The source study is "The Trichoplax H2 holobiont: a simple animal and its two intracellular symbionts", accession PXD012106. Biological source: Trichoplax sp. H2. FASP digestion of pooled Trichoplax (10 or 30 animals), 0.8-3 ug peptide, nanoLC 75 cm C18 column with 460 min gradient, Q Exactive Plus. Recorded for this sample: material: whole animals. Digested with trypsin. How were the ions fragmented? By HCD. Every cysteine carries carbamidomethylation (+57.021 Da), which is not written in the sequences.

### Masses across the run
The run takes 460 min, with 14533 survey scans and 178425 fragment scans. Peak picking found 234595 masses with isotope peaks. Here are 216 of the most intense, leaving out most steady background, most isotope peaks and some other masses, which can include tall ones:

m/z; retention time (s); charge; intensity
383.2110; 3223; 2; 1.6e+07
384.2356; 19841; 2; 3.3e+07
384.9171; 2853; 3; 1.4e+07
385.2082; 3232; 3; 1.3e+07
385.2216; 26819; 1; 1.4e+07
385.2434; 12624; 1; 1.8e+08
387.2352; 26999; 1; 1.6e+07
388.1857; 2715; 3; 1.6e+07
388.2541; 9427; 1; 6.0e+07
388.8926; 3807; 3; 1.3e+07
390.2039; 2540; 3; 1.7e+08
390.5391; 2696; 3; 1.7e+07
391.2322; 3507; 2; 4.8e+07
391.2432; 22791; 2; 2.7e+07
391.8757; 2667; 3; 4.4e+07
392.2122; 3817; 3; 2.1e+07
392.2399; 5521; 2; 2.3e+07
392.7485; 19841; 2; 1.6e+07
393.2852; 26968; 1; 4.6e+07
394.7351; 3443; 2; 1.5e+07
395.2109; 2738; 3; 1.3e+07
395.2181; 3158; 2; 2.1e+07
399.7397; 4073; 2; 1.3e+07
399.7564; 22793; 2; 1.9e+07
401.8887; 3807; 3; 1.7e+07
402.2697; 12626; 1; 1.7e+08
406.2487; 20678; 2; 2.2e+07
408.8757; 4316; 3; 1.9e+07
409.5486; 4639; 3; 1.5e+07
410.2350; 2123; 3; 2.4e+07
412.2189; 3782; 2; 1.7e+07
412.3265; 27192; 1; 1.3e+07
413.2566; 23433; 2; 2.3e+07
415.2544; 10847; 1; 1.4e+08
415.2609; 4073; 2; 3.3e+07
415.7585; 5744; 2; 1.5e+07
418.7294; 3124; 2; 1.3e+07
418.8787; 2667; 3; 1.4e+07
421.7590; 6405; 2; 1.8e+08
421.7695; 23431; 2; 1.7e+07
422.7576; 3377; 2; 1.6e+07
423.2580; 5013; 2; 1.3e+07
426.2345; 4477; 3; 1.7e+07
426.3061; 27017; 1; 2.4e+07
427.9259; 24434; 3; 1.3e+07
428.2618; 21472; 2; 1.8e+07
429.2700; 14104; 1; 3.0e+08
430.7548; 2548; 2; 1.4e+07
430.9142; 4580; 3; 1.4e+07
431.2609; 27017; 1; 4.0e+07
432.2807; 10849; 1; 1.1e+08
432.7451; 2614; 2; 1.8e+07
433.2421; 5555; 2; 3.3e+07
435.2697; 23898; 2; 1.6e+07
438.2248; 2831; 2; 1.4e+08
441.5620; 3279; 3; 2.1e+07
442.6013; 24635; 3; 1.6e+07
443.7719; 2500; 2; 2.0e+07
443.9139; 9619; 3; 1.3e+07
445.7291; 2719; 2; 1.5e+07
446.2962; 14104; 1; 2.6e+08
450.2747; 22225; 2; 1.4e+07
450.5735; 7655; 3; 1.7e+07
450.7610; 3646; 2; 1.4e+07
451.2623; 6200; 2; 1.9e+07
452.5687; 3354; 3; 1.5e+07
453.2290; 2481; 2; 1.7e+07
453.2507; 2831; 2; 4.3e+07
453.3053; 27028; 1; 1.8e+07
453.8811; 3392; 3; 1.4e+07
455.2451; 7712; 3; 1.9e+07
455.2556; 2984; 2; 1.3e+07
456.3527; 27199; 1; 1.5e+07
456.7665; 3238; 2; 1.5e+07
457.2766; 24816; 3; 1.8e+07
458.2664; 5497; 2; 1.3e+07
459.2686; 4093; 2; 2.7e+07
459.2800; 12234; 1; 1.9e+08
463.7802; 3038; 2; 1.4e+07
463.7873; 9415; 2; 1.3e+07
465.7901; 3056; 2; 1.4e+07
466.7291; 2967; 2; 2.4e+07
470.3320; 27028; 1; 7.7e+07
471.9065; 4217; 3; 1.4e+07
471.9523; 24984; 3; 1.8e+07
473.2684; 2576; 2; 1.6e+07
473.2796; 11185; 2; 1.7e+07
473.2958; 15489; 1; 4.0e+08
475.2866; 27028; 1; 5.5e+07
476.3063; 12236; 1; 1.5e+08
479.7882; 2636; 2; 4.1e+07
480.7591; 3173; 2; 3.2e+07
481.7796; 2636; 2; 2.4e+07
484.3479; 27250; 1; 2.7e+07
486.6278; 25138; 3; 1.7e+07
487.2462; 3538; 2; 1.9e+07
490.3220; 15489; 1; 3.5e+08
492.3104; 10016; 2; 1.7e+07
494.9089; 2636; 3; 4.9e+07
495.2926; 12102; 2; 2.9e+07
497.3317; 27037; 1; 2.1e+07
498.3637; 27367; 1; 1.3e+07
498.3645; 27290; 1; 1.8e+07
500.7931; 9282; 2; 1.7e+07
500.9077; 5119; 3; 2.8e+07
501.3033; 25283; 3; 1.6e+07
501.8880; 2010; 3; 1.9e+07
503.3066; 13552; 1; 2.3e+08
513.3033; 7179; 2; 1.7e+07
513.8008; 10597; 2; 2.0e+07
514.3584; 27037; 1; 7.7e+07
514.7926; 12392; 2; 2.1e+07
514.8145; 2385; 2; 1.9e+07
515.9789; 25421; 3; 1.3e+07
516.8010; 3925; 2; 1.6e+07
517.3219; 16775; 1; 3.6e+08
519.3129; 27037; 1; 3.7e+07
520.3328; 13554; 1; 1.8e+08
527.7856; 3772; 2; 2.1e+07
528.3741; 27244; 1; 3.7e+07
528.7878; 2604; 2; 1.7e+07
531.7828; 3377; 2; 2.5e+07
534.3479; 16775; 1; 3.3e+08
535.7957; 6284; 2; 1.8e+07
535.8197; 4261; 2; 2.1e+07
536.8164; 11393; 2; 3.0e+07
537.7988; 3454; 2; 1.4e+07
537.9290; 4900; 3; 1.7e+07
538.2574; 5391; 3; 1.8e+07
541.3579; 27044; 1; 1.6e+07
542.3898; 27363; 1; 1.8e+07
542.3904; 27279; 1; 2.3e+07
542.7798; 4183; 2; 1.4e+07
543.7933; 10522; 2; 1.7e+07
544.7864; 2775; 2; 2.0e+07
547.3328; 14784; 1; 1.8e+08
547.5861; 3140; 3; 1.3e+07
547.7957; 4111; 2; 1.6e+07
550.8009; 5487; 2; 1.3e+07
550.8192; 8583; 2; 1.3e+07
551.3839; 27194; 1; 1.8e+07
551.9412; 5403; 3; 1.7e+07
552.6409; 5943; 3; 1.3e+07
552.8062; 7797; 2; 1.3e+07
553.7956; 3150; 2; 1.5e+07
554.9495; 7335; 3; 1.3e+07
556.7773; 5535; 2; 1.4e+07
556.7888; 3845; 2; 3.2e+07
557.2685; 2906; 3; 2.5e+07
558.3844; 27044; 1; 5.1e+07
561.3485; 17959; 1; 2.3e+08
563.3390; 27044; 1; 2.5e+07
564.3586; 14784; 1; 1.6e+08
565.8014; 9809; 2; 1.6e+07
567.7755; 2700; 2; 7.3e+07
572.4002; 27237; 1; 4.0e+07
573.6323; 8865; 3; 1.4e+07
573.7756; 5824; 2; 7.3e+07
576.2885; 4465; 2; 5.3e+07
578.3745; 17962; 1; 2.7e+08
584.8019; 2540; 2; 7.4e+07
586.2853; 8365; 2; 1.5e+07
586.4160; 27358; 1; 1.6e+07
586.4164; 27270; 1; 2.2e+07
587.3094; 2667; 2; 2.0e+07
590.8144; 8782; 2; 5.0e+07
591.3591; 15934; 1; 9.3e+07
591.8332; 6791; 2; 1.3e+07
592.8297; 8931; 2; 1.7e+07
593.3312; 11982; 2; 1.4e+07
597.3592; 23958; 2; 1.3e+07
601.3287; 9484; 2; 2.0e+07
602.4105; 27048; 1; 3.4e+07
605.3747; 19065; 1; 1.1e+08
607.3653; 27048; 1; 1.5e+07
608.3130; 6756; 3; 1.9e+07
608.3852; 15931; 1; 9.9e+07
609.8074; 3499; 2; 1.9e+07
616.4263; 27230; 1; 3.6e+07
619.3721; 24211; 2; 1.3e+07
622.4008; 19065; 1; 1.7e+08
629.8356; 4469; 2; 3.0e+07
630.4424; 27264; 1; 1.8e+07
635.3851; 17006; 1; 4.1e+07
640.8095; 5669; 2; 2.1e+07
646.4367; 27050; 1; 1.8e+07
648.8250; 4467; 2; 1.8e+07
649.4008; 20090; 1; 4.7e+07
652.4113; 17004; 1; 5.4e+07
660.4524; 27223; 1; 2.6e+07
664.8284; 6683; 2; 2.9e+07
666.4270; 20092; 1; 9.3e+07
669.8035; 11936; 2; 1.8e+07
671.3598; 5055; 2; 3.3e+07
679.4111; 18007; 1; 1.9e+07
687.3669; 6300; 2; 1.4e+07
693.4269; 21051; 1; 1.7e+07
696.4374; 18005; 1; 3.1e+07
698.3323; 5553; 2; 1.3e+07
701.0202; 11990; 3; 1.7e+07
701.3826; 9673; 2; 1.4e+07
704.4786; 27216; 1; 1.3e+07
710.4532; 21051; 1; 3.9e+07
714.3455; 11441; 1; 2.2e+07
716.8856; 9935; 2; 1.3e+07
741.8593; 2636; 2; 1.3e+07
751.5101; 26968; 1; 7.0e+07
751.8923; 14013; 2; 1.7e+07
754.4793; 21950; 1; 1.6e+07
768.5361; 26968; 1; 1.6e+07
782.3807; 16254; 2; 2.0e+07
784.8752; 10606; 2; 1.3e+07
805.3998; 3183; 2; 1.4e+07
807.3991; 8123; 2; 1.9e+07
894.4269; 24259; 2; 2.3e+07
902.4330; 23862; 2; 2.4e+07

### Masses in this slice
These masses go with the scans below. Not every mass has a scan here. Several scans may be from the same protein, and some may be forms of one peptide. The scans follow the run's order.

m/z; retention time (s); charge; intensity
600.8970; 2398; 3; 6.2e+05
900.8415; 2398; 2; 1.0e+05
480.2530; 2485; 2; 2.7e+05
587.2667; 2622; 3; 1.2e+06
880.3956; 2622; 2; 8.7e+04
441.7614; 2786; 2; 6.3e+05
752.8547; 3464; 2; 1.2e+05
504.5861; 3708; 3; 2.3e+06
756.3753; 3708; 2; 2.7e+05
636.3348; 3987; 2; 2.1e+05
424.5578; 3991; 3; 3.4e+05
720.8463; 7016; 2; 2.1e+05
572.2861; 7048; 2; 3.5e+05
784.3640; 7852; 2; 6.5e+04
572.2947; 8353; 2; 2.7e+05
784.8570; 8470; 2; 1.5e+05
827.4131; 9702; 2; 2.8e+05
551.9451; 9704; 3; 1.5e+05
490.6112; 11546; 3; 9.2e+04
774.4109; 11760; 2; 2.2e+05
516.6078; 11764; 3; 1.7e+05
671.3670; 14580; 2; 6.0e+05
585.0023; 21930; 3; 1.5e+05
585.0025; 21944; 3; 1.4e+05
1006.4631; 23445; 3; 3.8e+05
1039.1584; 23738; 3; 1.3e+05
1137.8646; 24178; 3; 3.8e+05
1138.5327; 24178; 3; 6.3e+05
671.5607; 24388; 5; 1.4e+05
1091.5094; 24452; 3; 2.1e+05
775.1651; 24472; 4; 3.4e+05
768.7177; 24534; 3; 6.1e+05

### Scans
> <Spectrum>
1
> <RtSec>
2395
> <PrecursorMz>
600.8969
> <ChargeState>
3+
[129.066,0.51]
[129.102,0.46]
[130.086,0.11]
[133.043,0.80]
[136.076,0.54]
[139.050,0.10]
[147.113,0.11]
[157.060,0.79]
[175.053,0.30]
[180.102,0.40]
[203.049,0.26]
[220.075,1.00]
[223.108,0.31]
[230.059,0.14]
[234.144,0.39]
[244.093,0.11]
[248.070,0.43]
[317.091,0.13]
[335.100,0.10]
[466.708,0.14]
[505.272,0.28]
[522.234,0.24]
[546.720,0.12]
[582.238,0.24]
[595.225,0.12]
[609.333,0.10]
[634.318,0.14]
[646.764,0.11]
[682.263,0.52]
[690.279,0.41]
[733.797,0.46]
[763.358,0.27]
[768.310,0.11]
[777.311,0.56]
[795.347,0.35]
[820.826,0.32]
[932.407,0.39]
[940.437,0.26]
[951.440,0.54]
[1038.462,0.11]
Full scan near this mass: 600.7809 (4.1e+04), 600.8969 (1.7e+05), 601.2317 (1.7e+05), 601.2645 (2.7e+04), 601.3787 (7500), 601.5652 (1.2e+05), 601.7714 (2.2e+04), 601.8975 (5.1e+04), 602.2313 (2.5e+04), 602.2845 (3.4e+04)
Identified fragments: y1 +K 147.113, y2 +S 234.144, y4 +CQ 522.234, y5 +C 682.263, y6 +L 795.347, y7 +H 932.407, y7(2+) 466.708, y8(2+) +C 546.720, y9(2+) +A 582.238, y10(2+) +E 646.764, y11(2+) +S 690.279, y12(2+) +S 733.797, y13(2+) +S 777.311, y14(2+) +S 820.826, b2 +CS 248.070, b3 +S 335.100, y1-H2O 129.102, y1-NH3 130.086, y13-H2O(2+) 768.310, b2-H2O 230.059, b3-H2O 317.091, a1 133.043, a2 220.075, precursor-NH3(3+) 595.225
Match: CSSSSEACHLCCQSK
How sure: 0.99
Other contenders: -
From: ADAM10 endopeptidase (TRIADDRAFT_52298, B3RMA9, Trichoplax adhaerens)

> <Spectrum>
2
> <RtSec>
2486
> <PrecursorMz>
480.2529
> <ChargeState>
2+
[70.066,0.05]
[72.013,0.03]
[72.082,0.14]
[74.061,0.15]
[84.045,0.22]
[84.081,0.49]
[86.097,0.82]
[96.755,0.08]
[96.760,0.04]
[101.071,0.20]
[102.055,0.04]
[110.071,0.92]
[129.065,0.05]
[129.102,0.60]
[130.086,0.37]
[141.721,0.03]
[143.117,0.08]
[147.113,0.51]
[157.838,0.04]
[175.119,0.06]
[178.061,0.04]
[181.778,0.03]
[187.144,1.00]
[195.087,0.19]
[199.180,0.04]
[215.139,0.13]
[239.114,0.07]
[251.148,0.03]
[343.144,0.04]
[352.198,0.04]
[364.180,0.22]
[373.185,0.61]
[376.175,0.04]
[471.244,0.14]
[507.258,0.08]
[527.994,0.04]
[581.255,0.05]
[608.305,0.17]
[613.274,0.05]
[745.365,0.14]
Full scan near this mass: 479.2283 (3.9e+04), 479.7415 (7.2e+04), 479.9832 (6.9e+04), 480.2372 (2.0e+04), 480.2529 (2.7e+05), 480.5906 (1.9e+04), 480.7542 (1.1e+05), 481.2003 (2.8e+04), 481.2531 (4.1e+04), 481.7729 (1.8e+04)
Identified fragments: y1 +K 147.113, y4 +CSI 507.258, y5 +T 608.305, y6 +H 745.365, y6(2+) 373.185, b2 +TL 215.139, b3 +H 352.198, b5 +TC 613.274, y1-H2O 129.102, y1-NH3 130.086, y6-H2O(2+) 364.180, a1 74.061, a2 187.144, precursor-H2O(2+) 471.244, internal HT 239.114, internal LH 251.148, imm(K-NH3) 84.081, imm(L/I) 86.097, imm(H) 110.071
Match: TLHTCSIK
How sure: 0.99
Other contenders: -
From: Coatomer subunit beta (TRIADDRAFT_22765, B3RRM9, Trichoplax adhaerens)

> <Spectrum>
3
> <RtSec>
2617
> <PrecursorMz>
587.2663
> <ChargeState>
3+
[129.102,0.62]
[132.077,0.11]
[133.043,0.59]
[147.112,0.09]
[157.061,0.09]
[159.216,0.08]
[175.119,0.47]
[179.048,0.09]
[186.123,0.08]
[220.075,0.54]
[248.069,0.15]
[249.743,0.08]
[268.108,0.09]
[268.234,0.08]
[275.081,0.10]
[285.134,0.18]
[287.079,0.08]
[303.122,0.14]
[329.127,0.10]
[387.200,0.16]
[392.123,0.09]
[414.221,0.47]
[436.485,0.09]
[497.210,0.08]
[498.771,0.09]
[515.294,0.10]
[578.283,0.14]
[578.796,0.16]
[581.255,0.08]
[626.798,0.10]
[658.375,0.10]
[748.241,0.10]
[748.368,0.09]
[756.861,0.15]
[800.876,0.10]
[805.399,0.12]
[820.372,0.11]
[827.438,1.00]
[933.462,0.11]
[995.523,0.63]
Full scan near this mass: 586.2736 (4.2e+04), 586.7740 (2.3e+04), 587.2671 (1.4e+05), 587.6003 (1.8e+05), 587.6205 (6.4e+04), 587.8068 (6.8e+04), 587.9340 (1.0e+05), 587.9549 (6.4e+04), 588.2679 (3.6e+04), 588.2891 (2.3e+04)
Identified fragments: y1 +R 175.119, y3 +PD 387.200, y4 +K 515.294, y7 +PTN 827.438, y7(2+) 414.221, y9 +PA 995.523, y10(2+) +C 578.283, y14(2+) 756.861, b2 +CS 248.069, b4 +GS 392.123, y11-NH3(2+) 626.798, b3-H2O 287.079, b7-NH3 748.241, a1 133.043, a2 220.075, precursor-H2O(3+) 581.255, internal NC 275.081, internal CPA 329.127
Match: CSGSVNCPAPTNKPDR
How sure: 0.99
Other contenders: -
From: ADAM10 endopeptidase (TRIADDRAFT_52298, B3RMA9, Trichoplax adhaerens)

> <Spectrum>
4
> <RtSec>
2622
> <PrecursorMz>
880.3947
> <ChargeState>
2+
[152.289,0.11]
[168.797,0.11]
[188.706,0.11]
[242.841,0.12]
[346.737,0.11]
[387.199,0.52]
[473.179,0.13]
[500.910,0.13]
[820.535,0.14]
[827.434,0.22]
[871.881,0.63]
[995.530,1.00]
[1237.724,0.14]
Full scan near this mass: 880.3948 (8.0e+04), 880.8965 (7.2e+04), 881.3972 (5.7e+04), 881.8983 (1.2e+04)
Same neutral mass as scan 3, at another charge and at about the same time. Recurring here: scan 3's y3, y7 and y9.
Identified fragments: y3 +PDR 387.199, y7 827.434, y9 +PA 995.530, b5-H2O 473.179, precursor-NH3(2+) 871.881
Match: CSGSVNCPAPTNKPDR
How sure: 0.60
Other contenders: -
From: ADAM10 endopeptidase (TRIADDRAFT_52298, B3RMA9, Trichoplax adhaerens), if the peptide is right

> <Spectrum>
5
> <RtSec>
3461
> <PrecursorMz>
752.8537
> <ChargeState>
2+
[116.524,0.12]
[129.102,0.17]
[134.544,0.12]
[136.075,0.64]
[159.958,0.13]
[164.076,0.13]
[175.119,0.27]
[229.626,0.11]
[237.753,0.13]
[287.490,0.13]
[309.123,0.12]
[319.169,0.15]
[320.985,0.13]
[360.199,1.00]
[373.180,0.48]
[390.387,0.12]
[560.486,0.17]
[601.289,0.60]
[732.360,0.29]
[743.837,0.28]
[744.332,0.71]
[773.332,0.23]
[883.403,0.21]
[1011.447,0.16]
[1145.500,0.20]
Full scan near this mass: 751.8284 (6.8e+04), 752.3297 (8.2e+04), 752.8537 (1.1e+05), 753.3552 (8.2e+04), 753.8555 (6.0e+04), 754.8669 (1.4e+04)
Identified fragments: y1 +R 175.119, y3 +NA 360.199, y7 732.360, b3 +RTD 373.180, b5 +LD 601.289, b7 +GD 773.332, b11 1145.500, precursor-H2O(2+) 743.837, precursor-NH3(2+) 744.332
Match: RTDLDGDGVTDNAR
How sure: 0.90
Other contenders: -
From: ADAM10 endopeptidase (TRIADDRAFT_52298, B3RMA9, Trichoplax adhaerens)

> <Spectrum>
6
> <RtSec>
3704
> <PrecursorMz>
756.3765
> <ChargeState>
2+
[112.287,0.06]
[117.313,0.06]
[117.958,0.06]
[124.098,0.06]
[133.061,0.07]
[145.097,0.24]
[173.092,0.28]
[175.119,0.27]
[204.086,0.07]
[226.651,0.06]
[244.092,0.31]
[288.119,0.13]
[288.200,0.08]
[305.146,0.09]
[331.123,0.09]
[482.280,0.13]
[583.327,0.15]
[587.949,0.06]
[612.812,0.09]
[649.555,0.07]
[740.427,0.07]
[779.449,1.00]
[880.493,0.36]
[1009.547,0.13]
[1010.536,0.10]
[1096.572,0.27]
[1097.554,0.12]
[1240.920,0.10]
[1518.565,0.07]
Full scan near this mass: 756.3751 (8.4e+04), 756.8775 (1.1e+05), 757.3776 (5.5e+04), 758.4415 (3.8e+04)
Identified fragments: y1 +R 175.119, y2 +I 288.200, y4 +GH 482.280, y5 +T 583.327, y7 +PV 779.449, y8 +T 880.493, y9 +E 1009.547, y10 +S 1096.572, y11(2+) +Q 612.812, b2 +TA 173.092, b3 +D 288.119, a2 145.097, internal DQ 244.092, internal DQS 331.123
Match: TADQSETPVTGHIR
How sure: 0.99
Other contenders: -
From: Coatomer subunit beta (TRIADDRAFT_22765, B3RRM9, Trichoplax adhaerens)

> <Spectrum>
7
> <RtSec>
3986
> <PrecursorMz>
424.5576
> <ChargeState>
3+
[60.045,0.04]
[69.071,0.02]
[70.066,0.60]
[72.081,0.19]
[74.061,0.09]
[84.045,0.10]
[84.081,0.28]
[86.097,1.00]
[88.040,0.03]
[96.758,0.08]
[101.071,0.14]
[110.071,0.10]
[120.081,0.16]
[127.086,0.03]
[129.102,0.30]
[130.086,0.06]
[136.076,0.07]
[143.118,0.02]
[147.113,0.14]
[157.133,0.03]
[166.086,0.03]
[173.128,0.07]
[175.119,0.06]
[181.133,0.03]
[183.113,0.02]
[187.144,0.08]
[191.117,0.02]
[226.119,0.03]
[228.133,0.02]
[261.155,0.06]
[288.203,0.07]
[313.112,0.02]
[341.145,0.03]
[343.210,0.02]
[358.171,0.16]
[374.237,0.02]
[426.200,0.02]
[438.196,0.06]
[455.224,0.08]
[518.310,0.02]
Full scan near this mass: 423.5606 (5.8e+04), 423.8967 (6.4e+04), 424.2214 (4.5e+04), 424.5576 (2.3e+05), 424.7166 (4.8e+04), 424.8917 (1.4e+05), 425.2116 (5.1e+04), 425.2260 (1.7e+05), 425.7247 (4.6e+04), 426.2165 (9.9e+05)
Identified fragments: y1 +K 147.113, y1(2+) 74.061, y2 +N 261.155, y3 +L 374.237, b3 +KDN 358.171, b4 +P 455.224, y1-H2O 129.102, y1-NH3 130.086, b2-H2O 226.119, b3-NH3 341.145, b4-NH3 438.196, internal LN 228.133, imm(S) 60.045, imm(P) 70.066, imm(Q-NH3) 84.045, imm(K-NH3) 84.081, imm(L/I) 86.097, imm(D) 88.040, imm(Q) 101.071
Match: KDNPLDSQLNK
How sure: 0.98
Other contenders: -
From: Coatomer subunit beta (TRIADDRAFT_22765, B3RRM9, Trichoplax adhaerens)

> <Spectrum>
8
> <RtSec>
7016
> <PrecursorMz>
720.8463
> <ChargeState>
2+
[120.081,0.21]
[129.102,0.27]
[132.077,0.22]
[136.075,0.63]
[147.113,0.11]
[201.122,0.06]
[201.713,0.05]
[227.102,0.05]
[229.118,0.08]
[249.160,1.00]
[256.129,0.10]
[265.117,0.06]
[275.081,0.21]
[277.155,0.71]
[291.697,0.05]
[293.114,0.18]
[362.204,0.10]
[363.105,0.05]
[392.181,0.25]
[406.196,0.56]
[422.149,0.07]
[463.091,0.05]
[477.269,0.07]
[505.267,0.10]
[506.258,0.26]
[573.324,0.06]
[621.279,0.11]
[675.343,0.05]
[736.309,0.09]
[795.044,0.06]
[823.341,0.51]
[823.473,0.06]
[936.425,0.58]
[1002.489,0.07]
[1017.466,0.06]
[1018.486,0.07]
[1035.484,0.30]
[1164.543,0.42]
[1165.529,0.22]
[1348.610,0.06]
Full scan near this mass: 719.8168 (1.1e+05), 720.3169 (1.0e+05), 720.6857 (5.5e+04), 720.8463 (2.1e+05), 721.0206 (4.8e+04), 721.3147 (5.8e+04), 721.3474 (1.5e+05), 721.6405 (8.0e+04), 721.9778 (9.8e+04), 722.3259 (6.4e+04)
Identified fragments: y1 +K 147.113, y3 +SQ 362.204, y5 +GS 506.258, y6 +D 621.279, y7 +D 736.309, y8 +S 823.341, y9 +I 936.425, y10 +V 1035.484, y11 +E 1164.543, b2 +IY 277.155, b3 +E 406.196, b4 +V 505.267, y1-H2O 129.102, a2 249.160, a4 477.269, internal IS 201.122, internal EV 229.118, internal YE-CO 265.117, internal YE 293.114, internal YEV 392.181, imm(Y) 136.075
Match: IYEVISDDGSSQK
How sure: 0.99
Other contenders: -
From: phenylalanine--tRNA ligase (TRIADDRAFT_27353, B3S1P5, Trichoplax adhaerens)

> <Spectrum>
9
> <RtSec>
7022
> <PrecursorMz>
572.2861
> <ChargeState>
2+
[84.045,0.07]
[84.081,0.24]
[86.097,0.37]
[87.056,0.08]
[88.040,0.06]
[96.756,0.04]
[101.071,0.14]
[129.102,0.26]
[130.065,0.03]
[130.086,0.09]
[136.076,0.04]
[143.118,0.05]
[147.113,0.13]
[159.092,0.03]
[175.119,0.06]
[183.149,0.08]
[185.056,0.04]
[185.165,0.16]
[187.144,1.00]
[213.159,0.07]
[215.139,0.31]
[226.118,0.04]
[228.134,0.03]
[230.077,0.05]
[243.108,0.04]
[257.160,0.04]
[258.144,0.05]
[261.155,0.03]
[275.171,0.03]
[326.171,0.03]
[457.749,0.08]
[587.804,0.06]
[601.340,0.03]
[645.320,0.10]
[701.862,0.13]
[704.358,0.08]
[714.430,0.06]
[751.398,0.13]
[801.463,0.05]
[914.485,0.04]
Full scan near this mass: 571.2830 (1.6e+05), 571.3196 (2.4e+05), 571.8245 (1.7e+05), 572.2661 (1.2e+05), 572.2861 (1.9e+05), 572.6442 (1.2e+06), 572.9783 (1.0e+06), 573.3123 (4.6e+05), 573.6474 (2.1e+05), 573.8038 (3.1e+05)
Against scan 7, this peptide measures about 128.09 Da lighter. The peaks in common include scan 7's y1 and y2. Shifted by that mass: that scan's b3 to 230.077 (b2 here).
Identified fragments: y1 +K 147.113, y2 +N 261.155, y6 704.358, y8 +PL 914.485, y8(2+) 457.749, b2 +DN 230.077, y1-H2O 129.102, y1-NH3 130.086, a1 88.040, internal PLD 326.171, imm(Q-NH3) 84.045, imm(K-NH3) 84.081, imm(L/I) 86.097, imm(N) 87.056, imm(Q) 101.071
Match: DNPLDSQLNK
How sure: 0.90
Other contenders: -
From: Coatomer subunit beta (TRIADDRAFT_22765, B3RRM9, Trichoplax adhaerens)

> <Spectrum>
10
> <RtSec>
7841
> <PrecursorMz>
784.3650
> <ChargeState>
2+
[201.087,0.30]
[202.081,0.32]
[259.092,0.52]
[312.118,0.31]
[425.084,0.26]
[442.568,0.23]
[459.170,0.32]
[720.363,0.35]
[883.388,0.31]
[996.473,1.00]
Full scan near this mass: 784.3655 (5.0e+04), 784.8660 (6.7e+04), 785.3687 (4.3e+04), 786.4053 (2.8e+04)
Identified fragments: y8 883.388, y9 +L 996.473, b2 +EA 201.087, b4 +EE 459.170, b3-H2O 312.118, internal SN 202.081, internal EE 259.092
Match: EAEEILSNGSYEAR
How sure: 0.90
Other contenders: -
From: phenylalanine--tRNA ligase (TRIADDRAFT_27353, B3S1P5, Trichoplax adhaerens)

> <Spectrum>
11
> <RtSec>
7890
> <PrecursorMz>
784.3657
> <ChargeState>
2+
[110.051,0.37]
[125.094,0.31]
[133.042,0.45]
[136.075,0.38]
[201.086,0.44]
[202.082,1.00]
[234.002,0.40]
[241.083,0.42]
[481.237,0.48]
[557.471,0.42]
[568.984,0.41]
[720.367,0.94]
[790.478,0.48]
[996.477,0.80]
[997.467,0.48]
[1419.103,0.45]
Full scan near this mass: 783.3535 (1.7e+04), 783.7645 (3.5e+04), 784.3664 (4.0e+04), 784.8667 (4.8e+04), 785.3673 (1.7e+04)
Identified fragments: y9 996.477, b2 +EA 201.086, imm(Y) 136.075
Match: EAEEILSNGSYEAR
How sure: 0.60
Other contenders: -
From: phenylalanine--tRNA ligase (TRIADDRAFT_27353, B3S1P5, Trichoplax adhaerens), if the peptide is right

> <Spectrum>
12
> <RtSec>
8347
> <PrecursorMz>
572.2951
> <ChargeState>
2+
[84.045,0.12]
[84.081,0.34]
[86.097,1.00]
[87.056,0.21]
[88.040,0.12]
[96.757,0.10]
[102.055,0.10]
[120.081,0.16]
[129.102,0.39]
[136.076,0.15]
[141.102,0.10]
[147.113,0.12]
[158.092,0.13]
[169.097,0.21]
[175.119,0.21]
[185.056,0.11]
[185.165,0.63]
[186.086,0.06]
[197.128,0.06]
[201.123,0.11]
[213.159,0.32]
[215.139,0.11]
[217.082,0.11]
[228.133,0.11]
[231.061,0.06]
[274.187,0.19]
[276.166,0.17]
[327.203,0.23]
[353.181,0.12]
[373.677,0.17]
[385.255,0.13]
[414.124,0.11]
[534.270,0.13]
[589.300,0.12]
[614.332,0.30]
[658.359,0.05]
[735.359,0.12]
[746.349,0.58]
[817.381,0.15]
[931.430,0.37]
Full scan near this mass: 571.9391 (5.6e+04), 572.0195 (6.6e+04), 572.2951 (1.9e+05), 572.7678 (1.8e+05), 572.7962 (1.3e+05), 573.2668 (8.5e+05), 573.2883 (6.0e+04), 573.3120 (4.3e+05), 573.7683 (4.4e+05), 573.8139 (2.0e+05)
Identified fragments: y1 +R 175.119, y2 +V 274.187, y4 +ME 534.270, y6 +PD 746.349, y6(2+) 373.677, y7 +A 817.381, y8 +N 931.430, b2 +VL 213.159, b3 +N 327.203, y1-NH3 158.092, a2 185.165, internal AP-CO 141.102, internal AP 169.097, internal NA 186.086, internal LN 228.133, imm(E-H2O) 84.045, imm(L/I) 86.097, imm(N) 87.056, imm(D) 88.040, imm(E) 102.055
Match: VLNAPDMEVR
How sure: 0.99
Other contenders: -
From: Coatomer subunit beta (TRIADDRAFT_22765, B3RRM9, Trichoplax adhaerens)

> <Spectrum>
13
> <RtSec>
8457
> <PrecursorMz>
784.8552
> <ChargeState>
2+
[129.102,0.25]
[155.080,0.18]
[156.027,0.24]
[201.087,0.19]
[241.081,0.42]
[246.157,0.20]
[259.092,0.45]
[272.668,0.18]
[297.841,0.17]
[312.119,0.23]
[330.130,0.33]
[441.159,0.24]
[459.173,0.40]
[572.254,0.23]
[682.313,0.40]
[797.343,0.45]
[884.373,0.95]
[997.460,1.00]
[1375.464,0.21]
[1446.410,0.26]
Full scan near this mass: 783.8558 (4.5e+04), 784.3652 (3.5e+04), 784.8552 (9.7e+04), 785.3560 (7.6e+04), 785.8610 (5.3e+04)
Against scan 10, the neutral mass is about 0.98 Da heavier. Shared peaks include that scan's b2 and b4. Shifted by that mass: scan 10's y8 to 884.373, y9 to 997.460.
Identified fragments: y2 +AR 246.157, y6 682.313, y7 +N[Deamidated] 797.343, y8 +S 884.373, y9 +L 997.460, b2 +EA 201.087, b3 +E 330.130, b4 +E 459.173, b5 +I 572.254, b3-H2O 312.119, b4-H2O 441.159, internal EE-H2O 241.081, internal EE 259.092
Match: EAEEILSN[Deamidated]GSYEAR
How sure: 0.99
Other contenders: -
From: phenylalanine--tRNA ligase (TRIADDRAFT_27353, B3S1P5, Trichoplax adhaerens)

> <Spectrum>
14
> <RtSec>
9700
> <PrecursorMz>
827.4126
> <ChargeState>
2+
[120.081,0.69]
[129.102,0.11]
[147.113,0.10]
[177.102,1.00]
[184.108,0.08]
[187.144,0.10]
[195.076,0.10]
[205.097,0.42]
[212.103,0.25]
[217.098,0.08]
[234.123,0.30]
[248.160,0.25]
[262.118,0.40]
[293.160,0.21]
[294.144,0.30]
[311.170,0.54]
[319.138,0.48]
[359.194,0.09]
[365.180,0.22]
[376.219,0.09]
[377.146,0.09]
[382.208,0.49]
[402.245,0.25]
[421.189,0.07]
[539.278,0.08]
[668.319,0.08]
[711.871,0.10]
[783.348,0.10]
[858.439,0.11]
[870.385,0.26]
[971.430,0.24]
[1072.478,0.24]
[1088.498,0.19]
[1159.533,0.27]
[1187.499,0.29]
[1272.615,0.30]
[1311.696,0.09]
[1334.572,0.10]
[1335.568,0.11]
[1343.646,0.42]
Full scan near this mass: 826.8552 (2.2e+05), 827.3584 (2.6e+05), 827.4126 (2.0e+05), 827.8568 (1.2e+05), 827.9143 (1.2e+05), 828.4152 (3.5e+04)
Identified fragments: y3 +QRV 402.245, y7 858.439, y9 +DD 1088.498, y10 +A 1159.533, y11 +I 1272.615, y12 +A 1343.646, b2 +NP 212.103, b3 +V 311.170, b4 +A 382.208, b2-NH3 195.076, b3-H2O 293.160, b3-NH3 294.144, b4-NH3 365.180, a2 184.108
Match: NPVAIADDNINDQRV
How sure: 0.99
Other contenders: -
From: ADAM10 endopeptidase (TRIADDRAFT_52298, B3RMA9, Trichoplax adhaerens)
Likely also present: GFNFDTTSDEYQTK, 2+, precursor 826.86. Ions: y1 147.113, b2 205.097, y2 248.160, b3 319.138, y3 376.219, y4 539.278, y5 668.319, y6 783.348, y7 870.385, y8 971.430, y9 1072.478, y10 1187.499, y11 1334.572

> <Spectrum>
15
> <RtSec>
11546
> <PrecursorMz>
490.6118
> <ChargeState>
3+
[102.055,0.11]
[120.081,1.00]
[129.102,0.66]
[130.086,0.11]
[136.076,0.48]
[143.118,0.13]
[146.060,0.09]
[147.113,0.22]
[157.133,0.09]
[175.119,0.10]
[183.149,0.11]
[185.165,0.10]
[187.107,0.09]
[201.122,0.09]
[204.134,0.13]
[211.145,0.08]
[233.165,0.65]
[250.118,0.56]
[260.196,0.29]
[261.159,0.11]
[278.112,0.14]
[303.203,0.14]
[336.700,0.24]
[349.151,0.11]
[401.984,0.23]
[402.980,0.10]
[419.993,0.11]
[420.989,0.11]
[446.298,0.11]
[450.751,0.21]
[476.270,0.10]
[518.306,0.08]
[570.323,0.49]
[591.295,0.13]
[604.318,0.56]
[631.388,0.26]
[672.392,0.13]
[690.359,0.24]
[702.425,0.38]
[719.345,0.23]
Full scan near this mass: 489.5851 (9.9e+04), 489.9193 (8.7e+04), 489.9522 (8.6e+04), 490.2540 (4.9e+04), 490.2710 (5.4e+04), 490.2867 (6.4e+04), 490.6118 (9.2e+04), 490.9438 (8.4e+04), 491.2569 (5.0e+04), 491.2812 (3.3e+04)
Identified fragments: y1 +K 147.113, y2 +L 260.196, y4 +SE 476.270, y5 +D 591.295, y6 +V 690.359, y8(2+) +PL 450.751, b6 570.323, y1-H2O 129.102, y1-NH3 130.086, imm(E) 102.055
Match: KGLGDVPLVDSELK
How sure: 0.90
Other contenders: -
From: Coatomer subunit beta (TRIADDRAFT_22765, B3RRM9, Trichoplax adhaerens)

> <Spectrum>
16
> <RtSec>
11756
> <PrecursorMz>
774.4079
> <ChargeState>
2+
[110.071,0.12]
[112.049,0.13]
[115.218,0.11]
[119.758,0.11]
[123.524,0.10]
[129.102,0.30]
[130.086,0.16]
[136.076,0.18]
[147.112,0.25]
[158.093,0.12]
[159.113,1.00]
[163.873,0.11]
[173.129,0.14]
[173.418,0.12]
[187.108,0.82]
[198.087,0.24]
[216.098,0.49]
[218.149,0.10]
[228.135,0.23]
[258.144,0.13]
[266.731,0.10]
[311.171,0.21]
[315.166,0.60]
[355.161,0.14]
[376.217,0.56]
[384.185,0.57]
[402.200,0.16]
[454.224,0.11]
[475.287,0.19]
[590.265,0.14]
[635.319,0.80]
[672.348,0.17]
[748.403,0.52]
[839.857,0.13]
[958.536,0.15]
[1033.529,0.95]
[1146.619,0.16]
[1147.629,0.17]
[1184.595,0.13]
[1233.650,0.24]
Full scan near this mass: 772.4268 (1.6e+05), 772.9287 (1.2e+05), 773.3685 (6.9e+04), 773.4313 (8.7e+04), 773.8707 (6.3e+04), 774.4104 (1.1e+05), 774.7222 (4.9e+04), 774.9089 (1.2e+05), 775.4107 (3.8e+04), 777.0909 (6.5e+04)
Identified fragments: y1 +K 147.112, y3 +TQ 376.217, y4 +V 475.287, y5 +C 635.319, y6 +I 748.403, y9 +GEV 1033.529, y10 +L 1146.619, y11 +S 1233.650, b2 +SV 187.108, b3 +Q 315.166, b4 +S 402.200, y1-H2O 129.102, y1-NH3 130.086, y2-NH3 258.144, y12-H2O(2+) 672.348, b4-H2O 384.185, a2 159.113, internal QS-H2O 198.087, internal QS 216.098, internal VQ 228.135, y10 M+1 1147.629
Match: SVQSLGEVICVTQK
How sure: 0.99
Other contenders: -
From: phenylalanine--tRNA ligase (TRIADDRAFT_27353, B3S1P5, Trichoplax adhaerens)

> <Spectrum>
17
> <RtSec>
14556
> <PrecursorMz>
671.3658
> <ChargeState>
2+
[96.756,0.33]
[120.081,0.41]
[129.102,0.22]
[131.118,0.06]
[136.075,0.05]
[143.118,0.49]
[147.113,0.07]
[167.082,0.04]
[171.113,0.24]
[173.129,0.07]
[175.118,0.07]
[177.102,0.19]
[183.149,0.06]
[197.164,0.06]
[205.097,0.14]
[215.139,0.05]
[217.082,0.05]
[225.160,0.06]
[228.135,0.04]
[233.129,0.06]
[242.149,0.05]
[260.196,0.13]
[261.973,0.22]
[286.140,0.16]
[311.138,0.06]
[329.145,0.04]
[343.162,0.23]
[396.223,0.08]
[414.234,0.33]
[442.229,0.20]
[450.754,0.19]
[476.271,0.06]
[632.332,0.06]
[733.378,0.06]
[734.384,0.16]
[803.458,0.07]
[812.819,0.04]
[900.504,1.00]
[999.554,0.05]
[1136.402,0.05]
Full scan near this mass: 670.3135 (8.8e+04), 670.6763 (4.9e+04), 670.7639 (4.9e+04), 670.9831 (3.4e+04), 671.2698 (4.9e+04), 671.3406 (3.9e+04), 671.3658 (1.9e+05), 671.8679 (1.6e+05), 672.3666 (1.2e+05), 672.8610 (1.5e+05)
Against scan 15, the neutral mass is about 128.10 Da lighter. Recurring here: that scan's y1, y2, y4 and y8(2+). Moved by the same mass: scan 15's b6 to 442.229 (b5 here).
Identified fragments: y1 +K 147.113, y2 +L 260.196, y4 +SE 476.271, y7 +LVD 803.458, y8 +P 900.504, y8(2+) 450.754, b2 +GL 171.113, b3 +G 228.135, b4 +D 343.162, b5 +V 442.229, y1-H2O 129.102, a2 143.118, a5 414.234, internal SE 217.082, internal LGD 286.140
Match: GLGDVPLVDSELK
How sure: 0.99
Other contenders: -
From: Coatomer subunit beta (TRIADDRAFT_22765, B3RRM9, Trichoplax adhaerens)

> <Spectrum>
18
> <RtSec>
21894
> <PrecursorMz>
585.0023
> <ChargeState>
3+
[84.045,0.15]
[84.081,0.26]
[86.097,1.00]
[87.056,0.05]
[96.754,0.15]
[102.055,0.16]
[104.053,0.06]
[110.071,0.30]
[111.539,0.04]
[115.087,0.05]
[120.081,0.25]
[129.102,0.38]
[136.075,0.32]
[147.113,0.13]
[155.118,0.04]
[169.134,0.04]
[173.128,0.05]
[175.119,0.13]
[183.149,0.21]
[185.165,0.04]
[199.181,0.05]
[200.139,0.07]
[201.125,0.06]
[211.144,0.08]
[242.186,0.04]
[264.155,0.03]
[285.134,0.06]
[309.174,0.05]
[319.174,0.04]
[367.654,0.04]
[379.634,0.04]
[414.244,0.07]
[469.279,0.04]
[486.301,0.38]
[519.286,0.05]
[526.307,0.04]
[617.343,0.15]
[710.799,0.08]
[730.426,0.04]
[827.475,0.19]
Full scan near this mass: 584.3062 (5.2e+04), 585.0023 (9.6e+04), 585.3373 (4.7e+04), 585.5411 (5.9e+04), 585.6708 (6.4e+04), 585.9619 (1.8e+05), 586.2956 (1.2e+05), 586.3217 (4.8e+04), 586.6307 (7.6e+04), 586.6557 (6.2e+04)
Identified fragments: y1 +R 175.119, y4 +PTI 486.301, y5 +M 617.343, y5(2+) 309.174, y6 +L 730.426, y7 +P 827.475, y7(2+) 414.244, b2 +LK 242.186, y4-NH3 469.279, y9-H2O(2+) 526.307, internal PL-CO 183.149, internal PL 211.144, imm(E-H2O) 84.045, imm(K-NH3) 84.081, imm(L/I) 86.097, imm(E) 102.055, imm(M) 104.053
Match: LKEAELLEPLMPTIR
How sure: 0.90
Other contenders: -
From: Coatomer subunit beta (TRIADDRAFT_22765, B3RRM9, Trichoplax adhaerens)

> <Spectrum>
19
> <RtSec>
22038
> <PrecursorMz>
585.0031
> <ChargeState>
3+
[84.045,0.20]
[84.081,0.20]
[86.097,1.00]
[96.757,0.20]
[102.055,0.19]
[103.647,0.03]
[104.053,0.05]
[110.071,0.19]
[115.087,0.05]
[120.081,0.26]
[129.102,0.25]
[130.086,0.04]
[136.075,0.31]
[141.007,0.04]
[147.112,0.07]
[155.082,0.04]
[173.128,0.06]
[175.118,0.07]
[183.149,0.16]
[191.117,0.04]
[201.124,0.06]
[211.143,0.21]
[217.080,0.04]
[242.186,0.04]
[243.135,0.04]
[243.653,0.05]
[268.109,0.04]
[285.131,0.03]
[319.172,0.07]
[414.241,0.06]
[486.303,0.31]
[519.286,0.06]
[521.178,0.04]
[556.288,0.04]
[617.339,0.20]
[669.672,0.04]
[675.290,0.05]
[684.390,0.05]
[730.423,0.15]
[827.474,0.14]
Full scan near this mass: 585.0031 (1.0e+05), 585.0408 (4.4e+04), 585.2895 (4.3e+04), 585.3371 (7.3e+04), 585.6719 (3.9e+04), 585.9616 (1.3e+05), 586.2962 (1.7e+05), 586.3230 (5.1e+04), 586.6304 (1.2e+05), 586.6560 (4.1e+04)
Same precursor as scan 18, but 2 min later. The peaks in common include that scan's b2, y1, y4, y5, y6, y7 and y7(2+).
Identified fragments: y1 +R 175.118, y4 +PTI 486.303, y4(2+) 243.653, y5 +M 617.339, y6 +L 730.423, y7 +P 827.474, y7(2+) 414.241, b2 +LK 242.186, b6 684.390, internal PL-CO 183.149, internal PL 211.143, internal EL 243.135, imm(E-H2O) 84.045, imm(K-NH3) 84.081, imm(L/I) 86.097, imm(E) 102.055, imm(M) 104.053
Match: LKEAELLEPLMPTIR
How sure: 0.99
Other contenders: -
From: Coatomer subunit beta (TRIADDRAFT_22765, B3RRM9, Trichoplax adhaerens)

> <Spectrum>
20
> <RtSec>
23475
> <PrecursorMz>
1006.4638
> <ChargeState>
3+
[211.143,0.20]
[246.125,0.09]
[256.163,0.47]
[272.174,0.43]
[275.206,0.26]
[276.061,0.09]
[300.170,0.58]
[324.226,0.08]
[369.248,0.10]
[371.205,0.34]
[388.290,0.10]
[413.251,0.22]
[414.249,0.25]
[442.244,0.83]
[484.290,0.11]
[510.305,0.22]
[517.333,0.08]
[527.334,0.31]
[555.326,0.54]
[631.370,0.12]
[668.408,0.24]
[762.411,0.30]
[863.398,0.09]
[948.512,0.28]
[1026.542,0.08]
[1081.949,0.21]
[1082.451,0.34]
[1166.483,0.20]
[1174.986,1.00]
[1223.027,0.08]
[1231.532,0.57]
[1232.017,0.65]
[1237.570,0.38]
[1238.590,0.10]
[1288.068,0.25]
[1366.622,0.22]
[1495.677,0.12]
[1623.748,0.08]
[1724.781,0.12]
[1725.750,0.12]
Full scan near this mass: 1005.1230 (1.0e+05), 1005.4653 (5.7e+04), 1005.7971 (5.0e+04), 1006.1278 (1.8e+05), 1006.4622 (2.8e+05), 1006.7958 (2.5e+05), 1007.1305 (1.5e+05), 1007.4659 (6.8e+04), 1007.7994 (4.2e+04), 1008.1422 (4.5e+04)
Identified fragments: y2 +KK 275.206, y3 +I 388.290, y4 +E 517.333, y5 +N 631.370, y6 +M 762.411, y8 +SV 948.512, y10 +CE 1237.570, y11 +E 1366.622, y12 +E 1495.677, y13 +Q 1623.748, y14 +T 1724.781, y17(2+) +YCD 1081.949, y19(2+) +GE 1174.986, y20(2+) +L 1231.532, y21(2+) +L 1288.068, b3 +AAI 256.163, b4 +W 442.244, b5 +L 555.326, b6 +L 668.408, y19-NH3(2+) 1166.483, y20-NH3(2+) 1223.027, a4 414.249, a5 527.334, internal IW-CO 272.174, internal IW 300.170, internal AIW 371.205, internal IWL 413.251, internal AIWL 484.290, y17(2+) M+1 1082.451
Match: AAIWLLGEYCDTQEECESVMNEIKK selected as M+1
How sure: 0.99
Other contenders: -
From: Coatomer subunit beta (TRIADDRAFT_22765, B3RRM9, Trichoplax adhaerens)

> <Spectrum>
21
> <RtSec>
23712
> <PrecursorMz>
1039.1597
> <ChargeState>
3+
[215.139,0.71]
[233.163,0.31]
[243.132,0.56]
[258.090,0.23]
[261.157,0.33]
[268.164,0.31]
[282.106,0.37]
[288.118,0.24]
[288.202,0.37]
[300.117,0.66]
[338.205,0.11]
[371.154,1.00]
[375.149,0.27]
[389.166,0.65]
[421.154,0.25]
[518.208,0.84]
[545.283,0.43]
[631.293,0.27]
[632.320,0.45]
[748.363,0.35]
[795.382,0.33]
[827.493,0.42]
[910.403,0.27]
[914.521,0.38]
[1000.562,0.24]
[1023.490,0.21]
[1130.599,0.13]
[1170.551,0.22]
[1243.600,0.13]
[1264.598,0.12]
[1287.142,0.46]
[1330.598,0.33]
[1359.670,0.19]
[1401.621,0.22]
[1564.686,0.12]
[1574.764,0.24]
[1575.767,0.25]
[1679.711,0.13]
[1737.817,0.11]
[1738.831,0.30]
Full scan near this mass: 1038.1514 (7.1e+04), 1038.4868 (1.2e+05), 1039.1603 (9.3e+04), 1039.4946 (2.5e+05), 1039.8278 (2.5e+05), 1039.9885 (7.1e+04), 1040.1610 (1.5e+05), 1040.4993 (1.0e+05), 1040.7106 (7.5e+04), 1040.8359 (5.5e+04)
Identified fragments: y2 +LR 288.202, y7 827.493, y8 +S 914.521, y10 +SE 1130.599, y12 +ND 1359.670, y14 +SQ 1574.764, y15 +Y 1737.817, b4 389.166, b5 +E 518.208, b6 +L 631.293, b3-H2O 300.117, b4-H2O 371.154, internal TL 215.139, internal EL 243.132, internal PC 258.090, internal SAE 288.118, internal SSAE 375.149, internal PCY 421.154, internal PCYTLL 748.363, y14 M+1 1575.767
Match: [Acetyl]-TSSAELPCYTLLYSQNDSESPSELILR
How sure: 0.90
Other contenders: -
From: Coatomer subunit beta (TRIADDRAFT_22765, B3RRM9, Trichoplax adhaerens)

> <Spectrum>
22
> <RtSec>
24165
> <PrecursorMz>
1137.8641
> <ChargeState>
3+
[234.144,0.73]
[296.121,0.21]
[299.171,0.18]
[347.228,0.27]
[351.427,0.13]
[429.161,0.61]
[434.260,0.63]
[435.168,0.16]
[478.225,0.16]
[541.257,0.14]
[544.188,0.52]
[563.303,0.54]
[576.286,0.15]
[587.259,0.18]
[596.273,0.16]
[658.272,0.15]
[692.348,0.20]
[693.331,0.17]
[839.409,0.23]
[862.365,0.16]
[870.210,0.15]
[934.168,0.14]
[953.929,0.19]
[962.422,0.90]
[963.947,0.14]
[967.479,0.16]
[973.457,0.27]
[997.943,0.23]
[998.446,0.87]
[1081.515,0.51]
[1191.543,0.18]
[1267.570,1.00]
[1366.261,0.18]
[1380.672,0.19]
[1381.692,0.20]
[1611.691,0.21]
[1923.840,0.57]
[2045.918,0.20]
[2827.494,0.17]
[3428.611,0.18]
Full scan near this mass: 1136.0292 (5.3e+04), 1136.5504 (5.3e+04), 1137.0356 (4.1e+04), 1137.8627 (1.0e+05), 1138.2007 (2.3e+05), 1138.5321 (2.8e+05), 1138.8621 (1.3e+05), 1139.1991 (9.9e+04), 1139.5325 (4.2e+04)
Identified fragments: y2 +SK 234.144, y3 +L 347.228, y4 +S 434.260, y5 +E 563.303, y6 +E 692.348, y7 +F 839.409, y8 +Q 967.479, y9 +N 1081.515, y9(2+) 541.257, y11 +GE 1267.570, y12 +L 1380.672, y17 1923.840, y17(2+) 962.422, y18(2+) +A 997.943, b3 +VQA 299.171, b9 973.457, b11 +MS 1191.543, internal PSED 429.161, internal PSEDD 544.188, internal PISFM 576.286
Match: VQADDPISFMSIIAPSEDDLGENQFEESLSK
How sure: 0.99
Other contenders: -
From: Coatomer subunit beta (TRIADDRAFT_22765, B3RRM9, Trichoplax adhaerens)

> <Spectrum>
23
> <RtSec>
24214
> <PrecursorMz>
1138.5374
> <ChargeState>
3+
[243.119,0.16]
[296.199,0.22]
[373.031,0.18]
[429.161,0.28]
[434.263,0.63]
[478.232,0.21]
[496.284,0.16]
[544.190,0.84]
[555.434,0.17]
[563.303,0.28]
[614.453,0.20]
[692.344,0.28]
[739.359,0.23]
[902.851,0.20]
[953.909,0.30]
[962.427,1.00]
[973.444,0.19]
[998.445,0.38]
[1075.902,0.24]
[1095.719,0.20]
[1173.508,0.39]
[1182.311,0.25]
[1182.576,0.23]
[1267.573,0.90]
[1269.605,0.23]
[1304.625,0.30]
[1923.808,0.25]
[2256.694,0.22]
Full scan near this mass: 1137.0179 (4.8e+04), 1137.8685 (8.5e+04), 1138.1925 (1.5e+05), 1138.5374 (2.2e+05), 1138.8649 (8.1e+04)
Identified fragments: y4 434.263, y5 +E 563.303, y6 +E 692.344, y11 1267.573, y17 1923.808, y17(2+) 962.427, b7 739.359, b9 +SF 973.444, b12 +MSI 1304.625, y17-NH3(2+) 953.909, b11-H2O 1173.508, internal PSED 429.161, internal PSEDD 544.190
Match: VQADDPISFMSIIAPSEDDLGENQFEESLSK selected as M+2
How sure: 0.90
Other contenders: -
From: Coatomer subunit beta (TRIADDRAFT_22765, B3RRM9, Trichoplax adhaerens)

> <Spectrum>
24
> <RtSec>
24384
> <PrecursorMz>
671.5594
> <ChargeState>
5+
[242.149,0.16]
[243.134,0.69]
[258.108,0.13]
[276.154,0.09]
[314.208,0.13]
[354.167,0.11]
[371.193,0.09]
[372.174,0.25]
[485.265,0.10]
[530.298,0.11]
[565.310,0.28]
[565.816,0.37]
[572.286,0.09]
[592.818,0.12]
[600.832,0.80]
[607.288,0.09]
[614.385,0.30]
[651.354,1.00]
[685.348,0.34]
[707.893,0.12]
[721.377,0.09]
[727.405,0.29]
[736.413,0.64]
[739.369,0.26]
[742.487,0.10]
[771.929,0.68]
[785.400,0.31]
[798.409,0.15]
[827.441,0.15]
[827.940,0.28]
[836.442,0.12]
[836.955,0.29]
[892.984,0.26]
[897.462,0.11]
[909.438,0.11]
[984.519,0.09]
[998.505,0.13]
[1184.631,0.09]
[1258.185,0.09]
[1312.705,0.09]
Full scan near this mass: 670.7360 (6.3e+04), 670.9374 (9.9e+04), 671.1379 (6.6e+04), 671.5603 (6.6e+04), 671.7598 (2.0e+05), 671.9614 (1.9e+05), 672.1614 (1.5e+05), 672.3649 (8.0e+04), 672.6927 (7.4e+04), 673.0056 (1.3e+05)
Identified fragments: y2 +EK 276.154, y5 +PLK 614.385, y6 +K 742.487, y10(2+) 565.310, y11(2+) +A 600.832, y12(2+) +T 651.354, y13(2+) +L 707.893, y14(2+) +G 736.413, y15(2+) +A 771.929, y16(2+) +E 836.442, y17(2+) +L 892.984, b3 +SIL 314.208, b5 +EE 572.286, b10 1184.631, b10(2+) 592.818, b11 +Q 1312.705, b13(2+) +QE 785.400, y14-H2O(2+) 727.405, y16-H2O(2+) 827.441, y16-NH3(2+) 827.940, b15-H2O(2+) 897.462, internal AGL 242.149, internal LE 243.134, internal EQ 258.108, internal LEE-H2O 354.167, internal LEQ 371.193, internal LEE 372.174, y10(2+) M+1 565.816
Match: SILEEIEKLEQQELEAGLTAASNDKPLKEK
How sure: 0.99
Other contenders: -
From: Wbp11/ELF5/Saf1 N-terminal domain-containing protein (TRIADDRAFT_53057, B3RN67, Trichoplax adhaerens)

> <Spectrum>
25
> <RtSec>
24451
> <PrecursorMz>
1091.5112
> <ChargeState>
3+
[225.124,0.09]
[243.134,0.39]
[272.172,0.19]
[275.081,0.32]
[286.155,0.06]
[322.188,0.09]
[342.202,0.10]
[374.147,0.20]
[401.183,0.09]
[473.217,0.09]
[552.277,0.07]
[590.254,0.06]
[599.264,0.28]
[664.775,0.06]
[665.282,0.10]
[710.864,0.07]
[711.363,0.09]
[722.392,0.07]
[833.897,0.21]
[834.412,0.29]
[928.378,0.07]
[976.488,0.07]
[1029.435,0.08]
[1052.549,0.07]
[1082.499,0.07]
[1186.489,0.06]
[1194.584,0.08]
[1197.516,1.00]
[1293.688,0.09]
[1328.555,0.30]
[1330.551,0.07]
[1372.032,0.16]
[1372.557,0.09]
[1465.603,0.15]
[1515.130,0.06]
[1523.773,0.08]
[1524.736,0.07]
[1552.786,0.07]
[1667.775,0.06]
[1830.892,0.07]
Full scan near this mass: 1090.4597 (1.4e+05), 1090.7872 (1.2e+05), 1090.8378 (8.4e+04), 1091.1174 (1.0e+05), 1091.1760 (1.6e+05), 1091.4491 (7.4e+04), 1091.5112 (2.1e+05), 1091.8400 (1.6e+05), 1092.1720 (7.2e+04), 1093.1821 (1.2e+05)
Identified fragments: y2 +FR 322.188, y4 +TE 552.277, y7 +CTD 928.378, y8 +T 1029.435, y10 +PA 1197.516, y10(2+) 599.264, y11 +M 1328.555, y11(2+) 664.775, b2 +NC 275.081, b3 +V 374.147, b4 +V 473.217, b12(2+) 710.864, b14(2+) +MD 833.897, y10-H2O(2+) 590.254, internal EI-H2O 225.124, internal EI 243.134, internal IDI 342.202, internal MPAT 401.183, y11(2+) M+1 665.282, b12(2+) M+1 711.363
Match: NCVVLNEIHIDIMDYIMPATCTDTEFR selected as M+2
How sure: 0.90
Other contenders: -
From: Coatomer subunit beta (TRIADDRAFT_22765, B3RRM9, Trichoplax adhaerens)

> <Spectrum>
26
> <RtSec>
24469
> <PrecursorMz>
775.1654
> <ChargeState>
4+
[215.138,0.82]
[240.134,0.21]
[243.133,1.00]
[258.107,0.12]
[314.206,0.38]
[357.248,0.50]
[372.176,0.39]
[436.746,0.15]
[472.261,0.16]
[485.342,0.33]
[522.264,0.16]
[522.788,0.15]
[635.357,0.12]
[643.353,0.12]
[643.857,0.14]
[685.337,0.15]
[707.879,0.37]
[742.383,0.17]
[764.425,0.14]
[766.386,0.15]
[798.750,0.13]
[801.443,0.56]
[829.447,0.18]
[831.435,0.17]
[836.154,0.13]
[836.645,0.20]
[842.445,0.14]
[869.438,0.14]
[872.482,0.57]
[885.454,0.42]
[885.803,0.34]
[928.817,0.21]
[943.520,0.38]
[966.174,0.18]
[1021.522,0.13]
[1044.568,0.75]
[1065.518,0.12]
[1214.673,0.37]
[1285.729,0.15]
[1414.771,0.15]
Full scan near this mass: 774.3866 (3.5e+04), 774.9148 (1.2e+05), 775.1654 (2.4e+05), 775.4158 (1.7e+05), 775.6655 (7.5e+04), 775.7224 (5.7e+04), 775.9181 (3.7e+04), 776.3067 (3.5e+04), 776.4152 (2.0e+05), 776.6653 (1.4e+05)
Identified fragments: y3 +PLK 357.248, y4 +K 485.342, y7 +SND 801.443, y8 +A 872.482, y8(2+) 436.746, y9 +A 943.520, y9(2+) 472.261, y10 +T 1044.568, y10(2+) 522.788, y12 +GL 1214.673, y13 +A 1285.729, y13(2+) 643.353, y14 +E 1414.771, y14(2+) 707.879, y15(2+) +L 764.425, y19(2+) 1021.522, y23(3+) 842.445, y24(3+) +E 885.454, y26(3+) +LE 966.174, b3 +SIL 314.206, internal LT 215.138, internal LE 243.133, internal EQ 258.107, internal LEE 372.176, y13(2+) M+1 643.857
Match: SILEEIEKLEQQELEAGLTAASNDKPLK selected as M+1
How sure: 0.99
Other contenders: -
From: Wbp11/ELF5/Saf1 N-terminal domain-containing protein (TRIADDRAFT_53057, B3RN67, Trichoplax adhaerens)

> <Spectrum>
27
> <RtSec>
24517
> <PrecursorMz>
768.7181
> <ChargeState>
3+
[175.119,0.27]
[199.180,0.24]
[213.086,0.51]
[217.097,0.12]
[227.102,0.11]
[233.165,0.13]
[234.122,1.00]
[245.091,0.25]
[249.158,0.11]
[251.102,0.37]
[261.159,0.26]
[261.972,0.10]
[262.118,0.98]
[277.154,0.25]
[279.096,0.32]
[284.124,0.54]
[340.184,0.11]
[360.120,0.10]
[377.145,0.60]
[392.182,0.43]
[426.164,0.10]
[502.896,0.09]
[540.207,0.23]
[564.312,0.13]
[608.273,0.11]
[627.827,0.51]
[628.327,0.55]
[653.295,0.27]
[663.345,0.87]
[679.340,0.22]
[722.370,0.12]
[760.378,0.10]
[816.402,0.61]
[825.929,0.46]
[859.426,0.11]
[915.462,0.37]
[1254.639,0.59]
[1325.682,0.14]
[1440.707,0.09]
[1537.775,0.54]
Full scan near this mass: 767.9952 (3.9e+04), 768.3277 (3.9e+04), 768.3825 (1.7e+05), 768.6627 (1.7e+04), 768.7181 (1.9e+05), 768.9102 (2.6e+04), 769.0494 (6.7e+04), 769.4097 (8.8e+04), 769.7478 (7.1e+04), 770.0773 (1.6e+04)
Identified fragments: y1 +R 175.119, y4 +FLE 564.312, y5 +D 679.340, y6 +H 816.402, y7 +V 915.462, y10 +PEL 1254.639, y10(2+) 627.827, y11 +A 1325.682, y11(2+) 663.345, y12 +D 1440.707, y13 +P 1537.775, y14(2+) +I 825.929, b2 +NF 262.118, b3 +D 377.145, b4 +Y 540.207, b5 +L 653.295, y13-H2O(2+) 760.378, b2-NH3 245.091, b3-NH3 360.120, a2 234.122, internal PD 213.086, internal PE 227.102, internal FL-CO 233.165, internal YL-CO 249.158, internal DY-CO 251.102, internal FL 261.159, internal YL 277.154, internal DY 279.096, internal PDA 284.124, internal PEL 340.184, internal DYL 392.182, internal FDY 426.164, y10(2+) M+1 628.327
Match: NFDYLIPDAPELVHDFLER selected as M+1
How sure: 0.99
Other contenders: -
From: Coatomer subunit beta (TRIADDRAFT_22765, B3RRM9, Trichoplax adhaerens)

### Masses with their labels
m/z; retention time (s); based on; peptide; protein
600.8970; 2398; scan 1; CSSSSEACHLCCQSK; ADAM10 endopeptidase (B3RMA9)
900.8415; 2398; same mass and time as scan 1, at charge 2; CSSSSEACHLCCQSK; ADAM10 endopeptidase (B3RMA9)
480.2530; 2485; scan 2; TLHTCSIK; Coatomer subunit beta (B3RRM9)
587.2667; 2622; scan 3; CSGSVNCPAPTNKPDR; ADAM10 endopeptidase (B3RMA9)
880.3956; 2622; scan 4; CSGSVNCPAPTNKPDR (uncertain); ADAM10 endopeptidase (B3RMA9), if the peptide is right
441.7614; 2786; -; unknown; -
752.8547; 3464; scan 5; RTDLDGDGVTDNAR; ADAM10 endopeptidase (B3RMA9)
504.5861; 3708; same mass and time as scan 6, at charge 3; TADQSETPVTGHIR; Coatomer subunit beta (B3RRM9)
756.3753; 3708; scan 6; TADQSETPVTGHIR; Coatomer subunit beta (B3RRM9)
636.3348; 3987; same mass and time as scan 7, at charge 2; KDNPLDSQLNK; Coatomer subunit beta (B3RRM9)
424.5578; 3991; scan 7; KDNPLDSQLNK; Coatomer subunit beta (B3RRM9)
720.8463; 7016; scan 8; IYEVISDDGSSQK; phenylalanine--tRNA ligase (B3S1P5)
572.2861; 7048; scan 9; DNPLDSQLNK; Coatomer subunit beta (B3RRM9)
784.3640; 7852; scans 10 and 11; EAEEILSNGSYEAR; phenylalanine--tRNA ligase (B3S1P5)
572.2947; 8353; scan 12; VLNAPDMEVR; Coatomer subunit beta (B3RRM9)
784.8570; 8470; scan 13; EAEEILSN[Deamidated]GSYEAR; phenylalanine--tRNA ligase (B3S1P5)
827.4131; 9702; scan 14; NPVAIADDNINDQRV; ADAM10 endopeptidase (B3RMA9)
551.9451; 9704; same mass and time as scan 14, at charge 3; NPVAIADDNINDQRV; ADAM10 endopeptidase (B3RMA9)
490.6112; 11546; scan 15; KGLGDVPLVDSELK; Coatomer subunit beta (B3RRM9)
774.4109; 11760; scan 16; SVQSLGEVICVTQK; phenylalanine--tRNA ligase (B3S1P5)
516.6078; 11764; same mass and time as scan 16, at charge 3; SVQSLGEVICVTQK; phenylalanine--tRNA ligase (B3S1P5)
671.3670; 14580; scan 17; GLGDVPLVDSELK; Coatomer subunit beta (B3RRM9)
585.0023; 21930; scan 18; LKEAELLEPLMPTIR; Coatomer subunit beta (B3RRM9)
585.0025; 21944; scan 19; LKEAELLEPLMPTIR; Coatomer subunit beta (B3RRM9)
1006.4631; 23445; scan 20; AAIWLLGEYCDTQEECESVMNEIKK selected as M+1; Coatomer subunit beta (B3RRM9)
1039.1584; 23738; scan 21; [Acetyl]-TSSAELPCYTLLYSQNDSESPSELILR; Coatomer subunit beta (B3RRM9)
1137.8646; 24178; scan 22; VQADDPISFMSIIAPSEDDLGENQFEESLSK; Coatomer subunit beta (B3RRM9)
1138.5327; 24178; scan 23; VQADDPISFMSIIAPSEDDLGENQFEESLSK selected as M+2; Coatomer subunit beta (B3RRM9)
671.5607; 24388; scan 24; SILEEIEKLEQQELEAGLTAASNDKPLKEK; Wbp11/ELF5/Saf1 N-terminal domain-containing protein (B3RN67)
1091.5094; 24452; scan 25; NCVVLNEIHIDIMDYIMPATCTDTEFR selected as M+2; Coatomer subunit beta (B3RRM9)
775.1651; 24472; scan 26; SILEEIEKLEQQELEAGLTAASNDKPLK selected as M+1; Wbp11/ELF5/Saf1 N-terminal domain-containing protein (B3RN67)
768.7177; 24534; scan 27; NFDYLIPDAPELVHDFLER selected as M+1; Coatomer subunit beta (B3RRM9)

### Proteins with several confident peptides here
- Scans 1, 3, 5 and 14: 4 peptides of ADAM10 endopeptidase (TRIADDRAFT_52298, B3RMA9, Trichoplax adhaerens). These scans cover residues 200-213, 467-482, 512-526 and 644-658 of its 658 residues. Scan 4 may belong here too.
- Scans 2, 6, 7, 9, 12, 15, 17, 18, 19, 20, 21, 22, 23, 25 and 27: 13 peptides of Coatomer subunit beta (TRIADDRAFT_22765, B3RRM9, Trichoplax adhaerens). These scans cover residues 2-28, 128-142, 166-184, 329-338, 398-405, 469-506, 674-704, 713-723, 823-849 and 923-936 of its 960 residues.
- Scans 8, 10, 13 and 16: 3 peptides of phenylalanine--tRNA ligase (TRIADDRAFT_27353, B3S1P5, Trichoplax adhaerens). These scans cover residues 37-50 and 60-86 of its 496 residues. Scan 11 may belong here too.
- Scans 24 and 26: 2 peptides of Wbp11/ELF5/Saf1 N-terminal domain-containing protein (TRIADDRAFT_53057, B3RN67, Trichoplax adhaerens). These scans cover residues 52-81 of its 427 residues.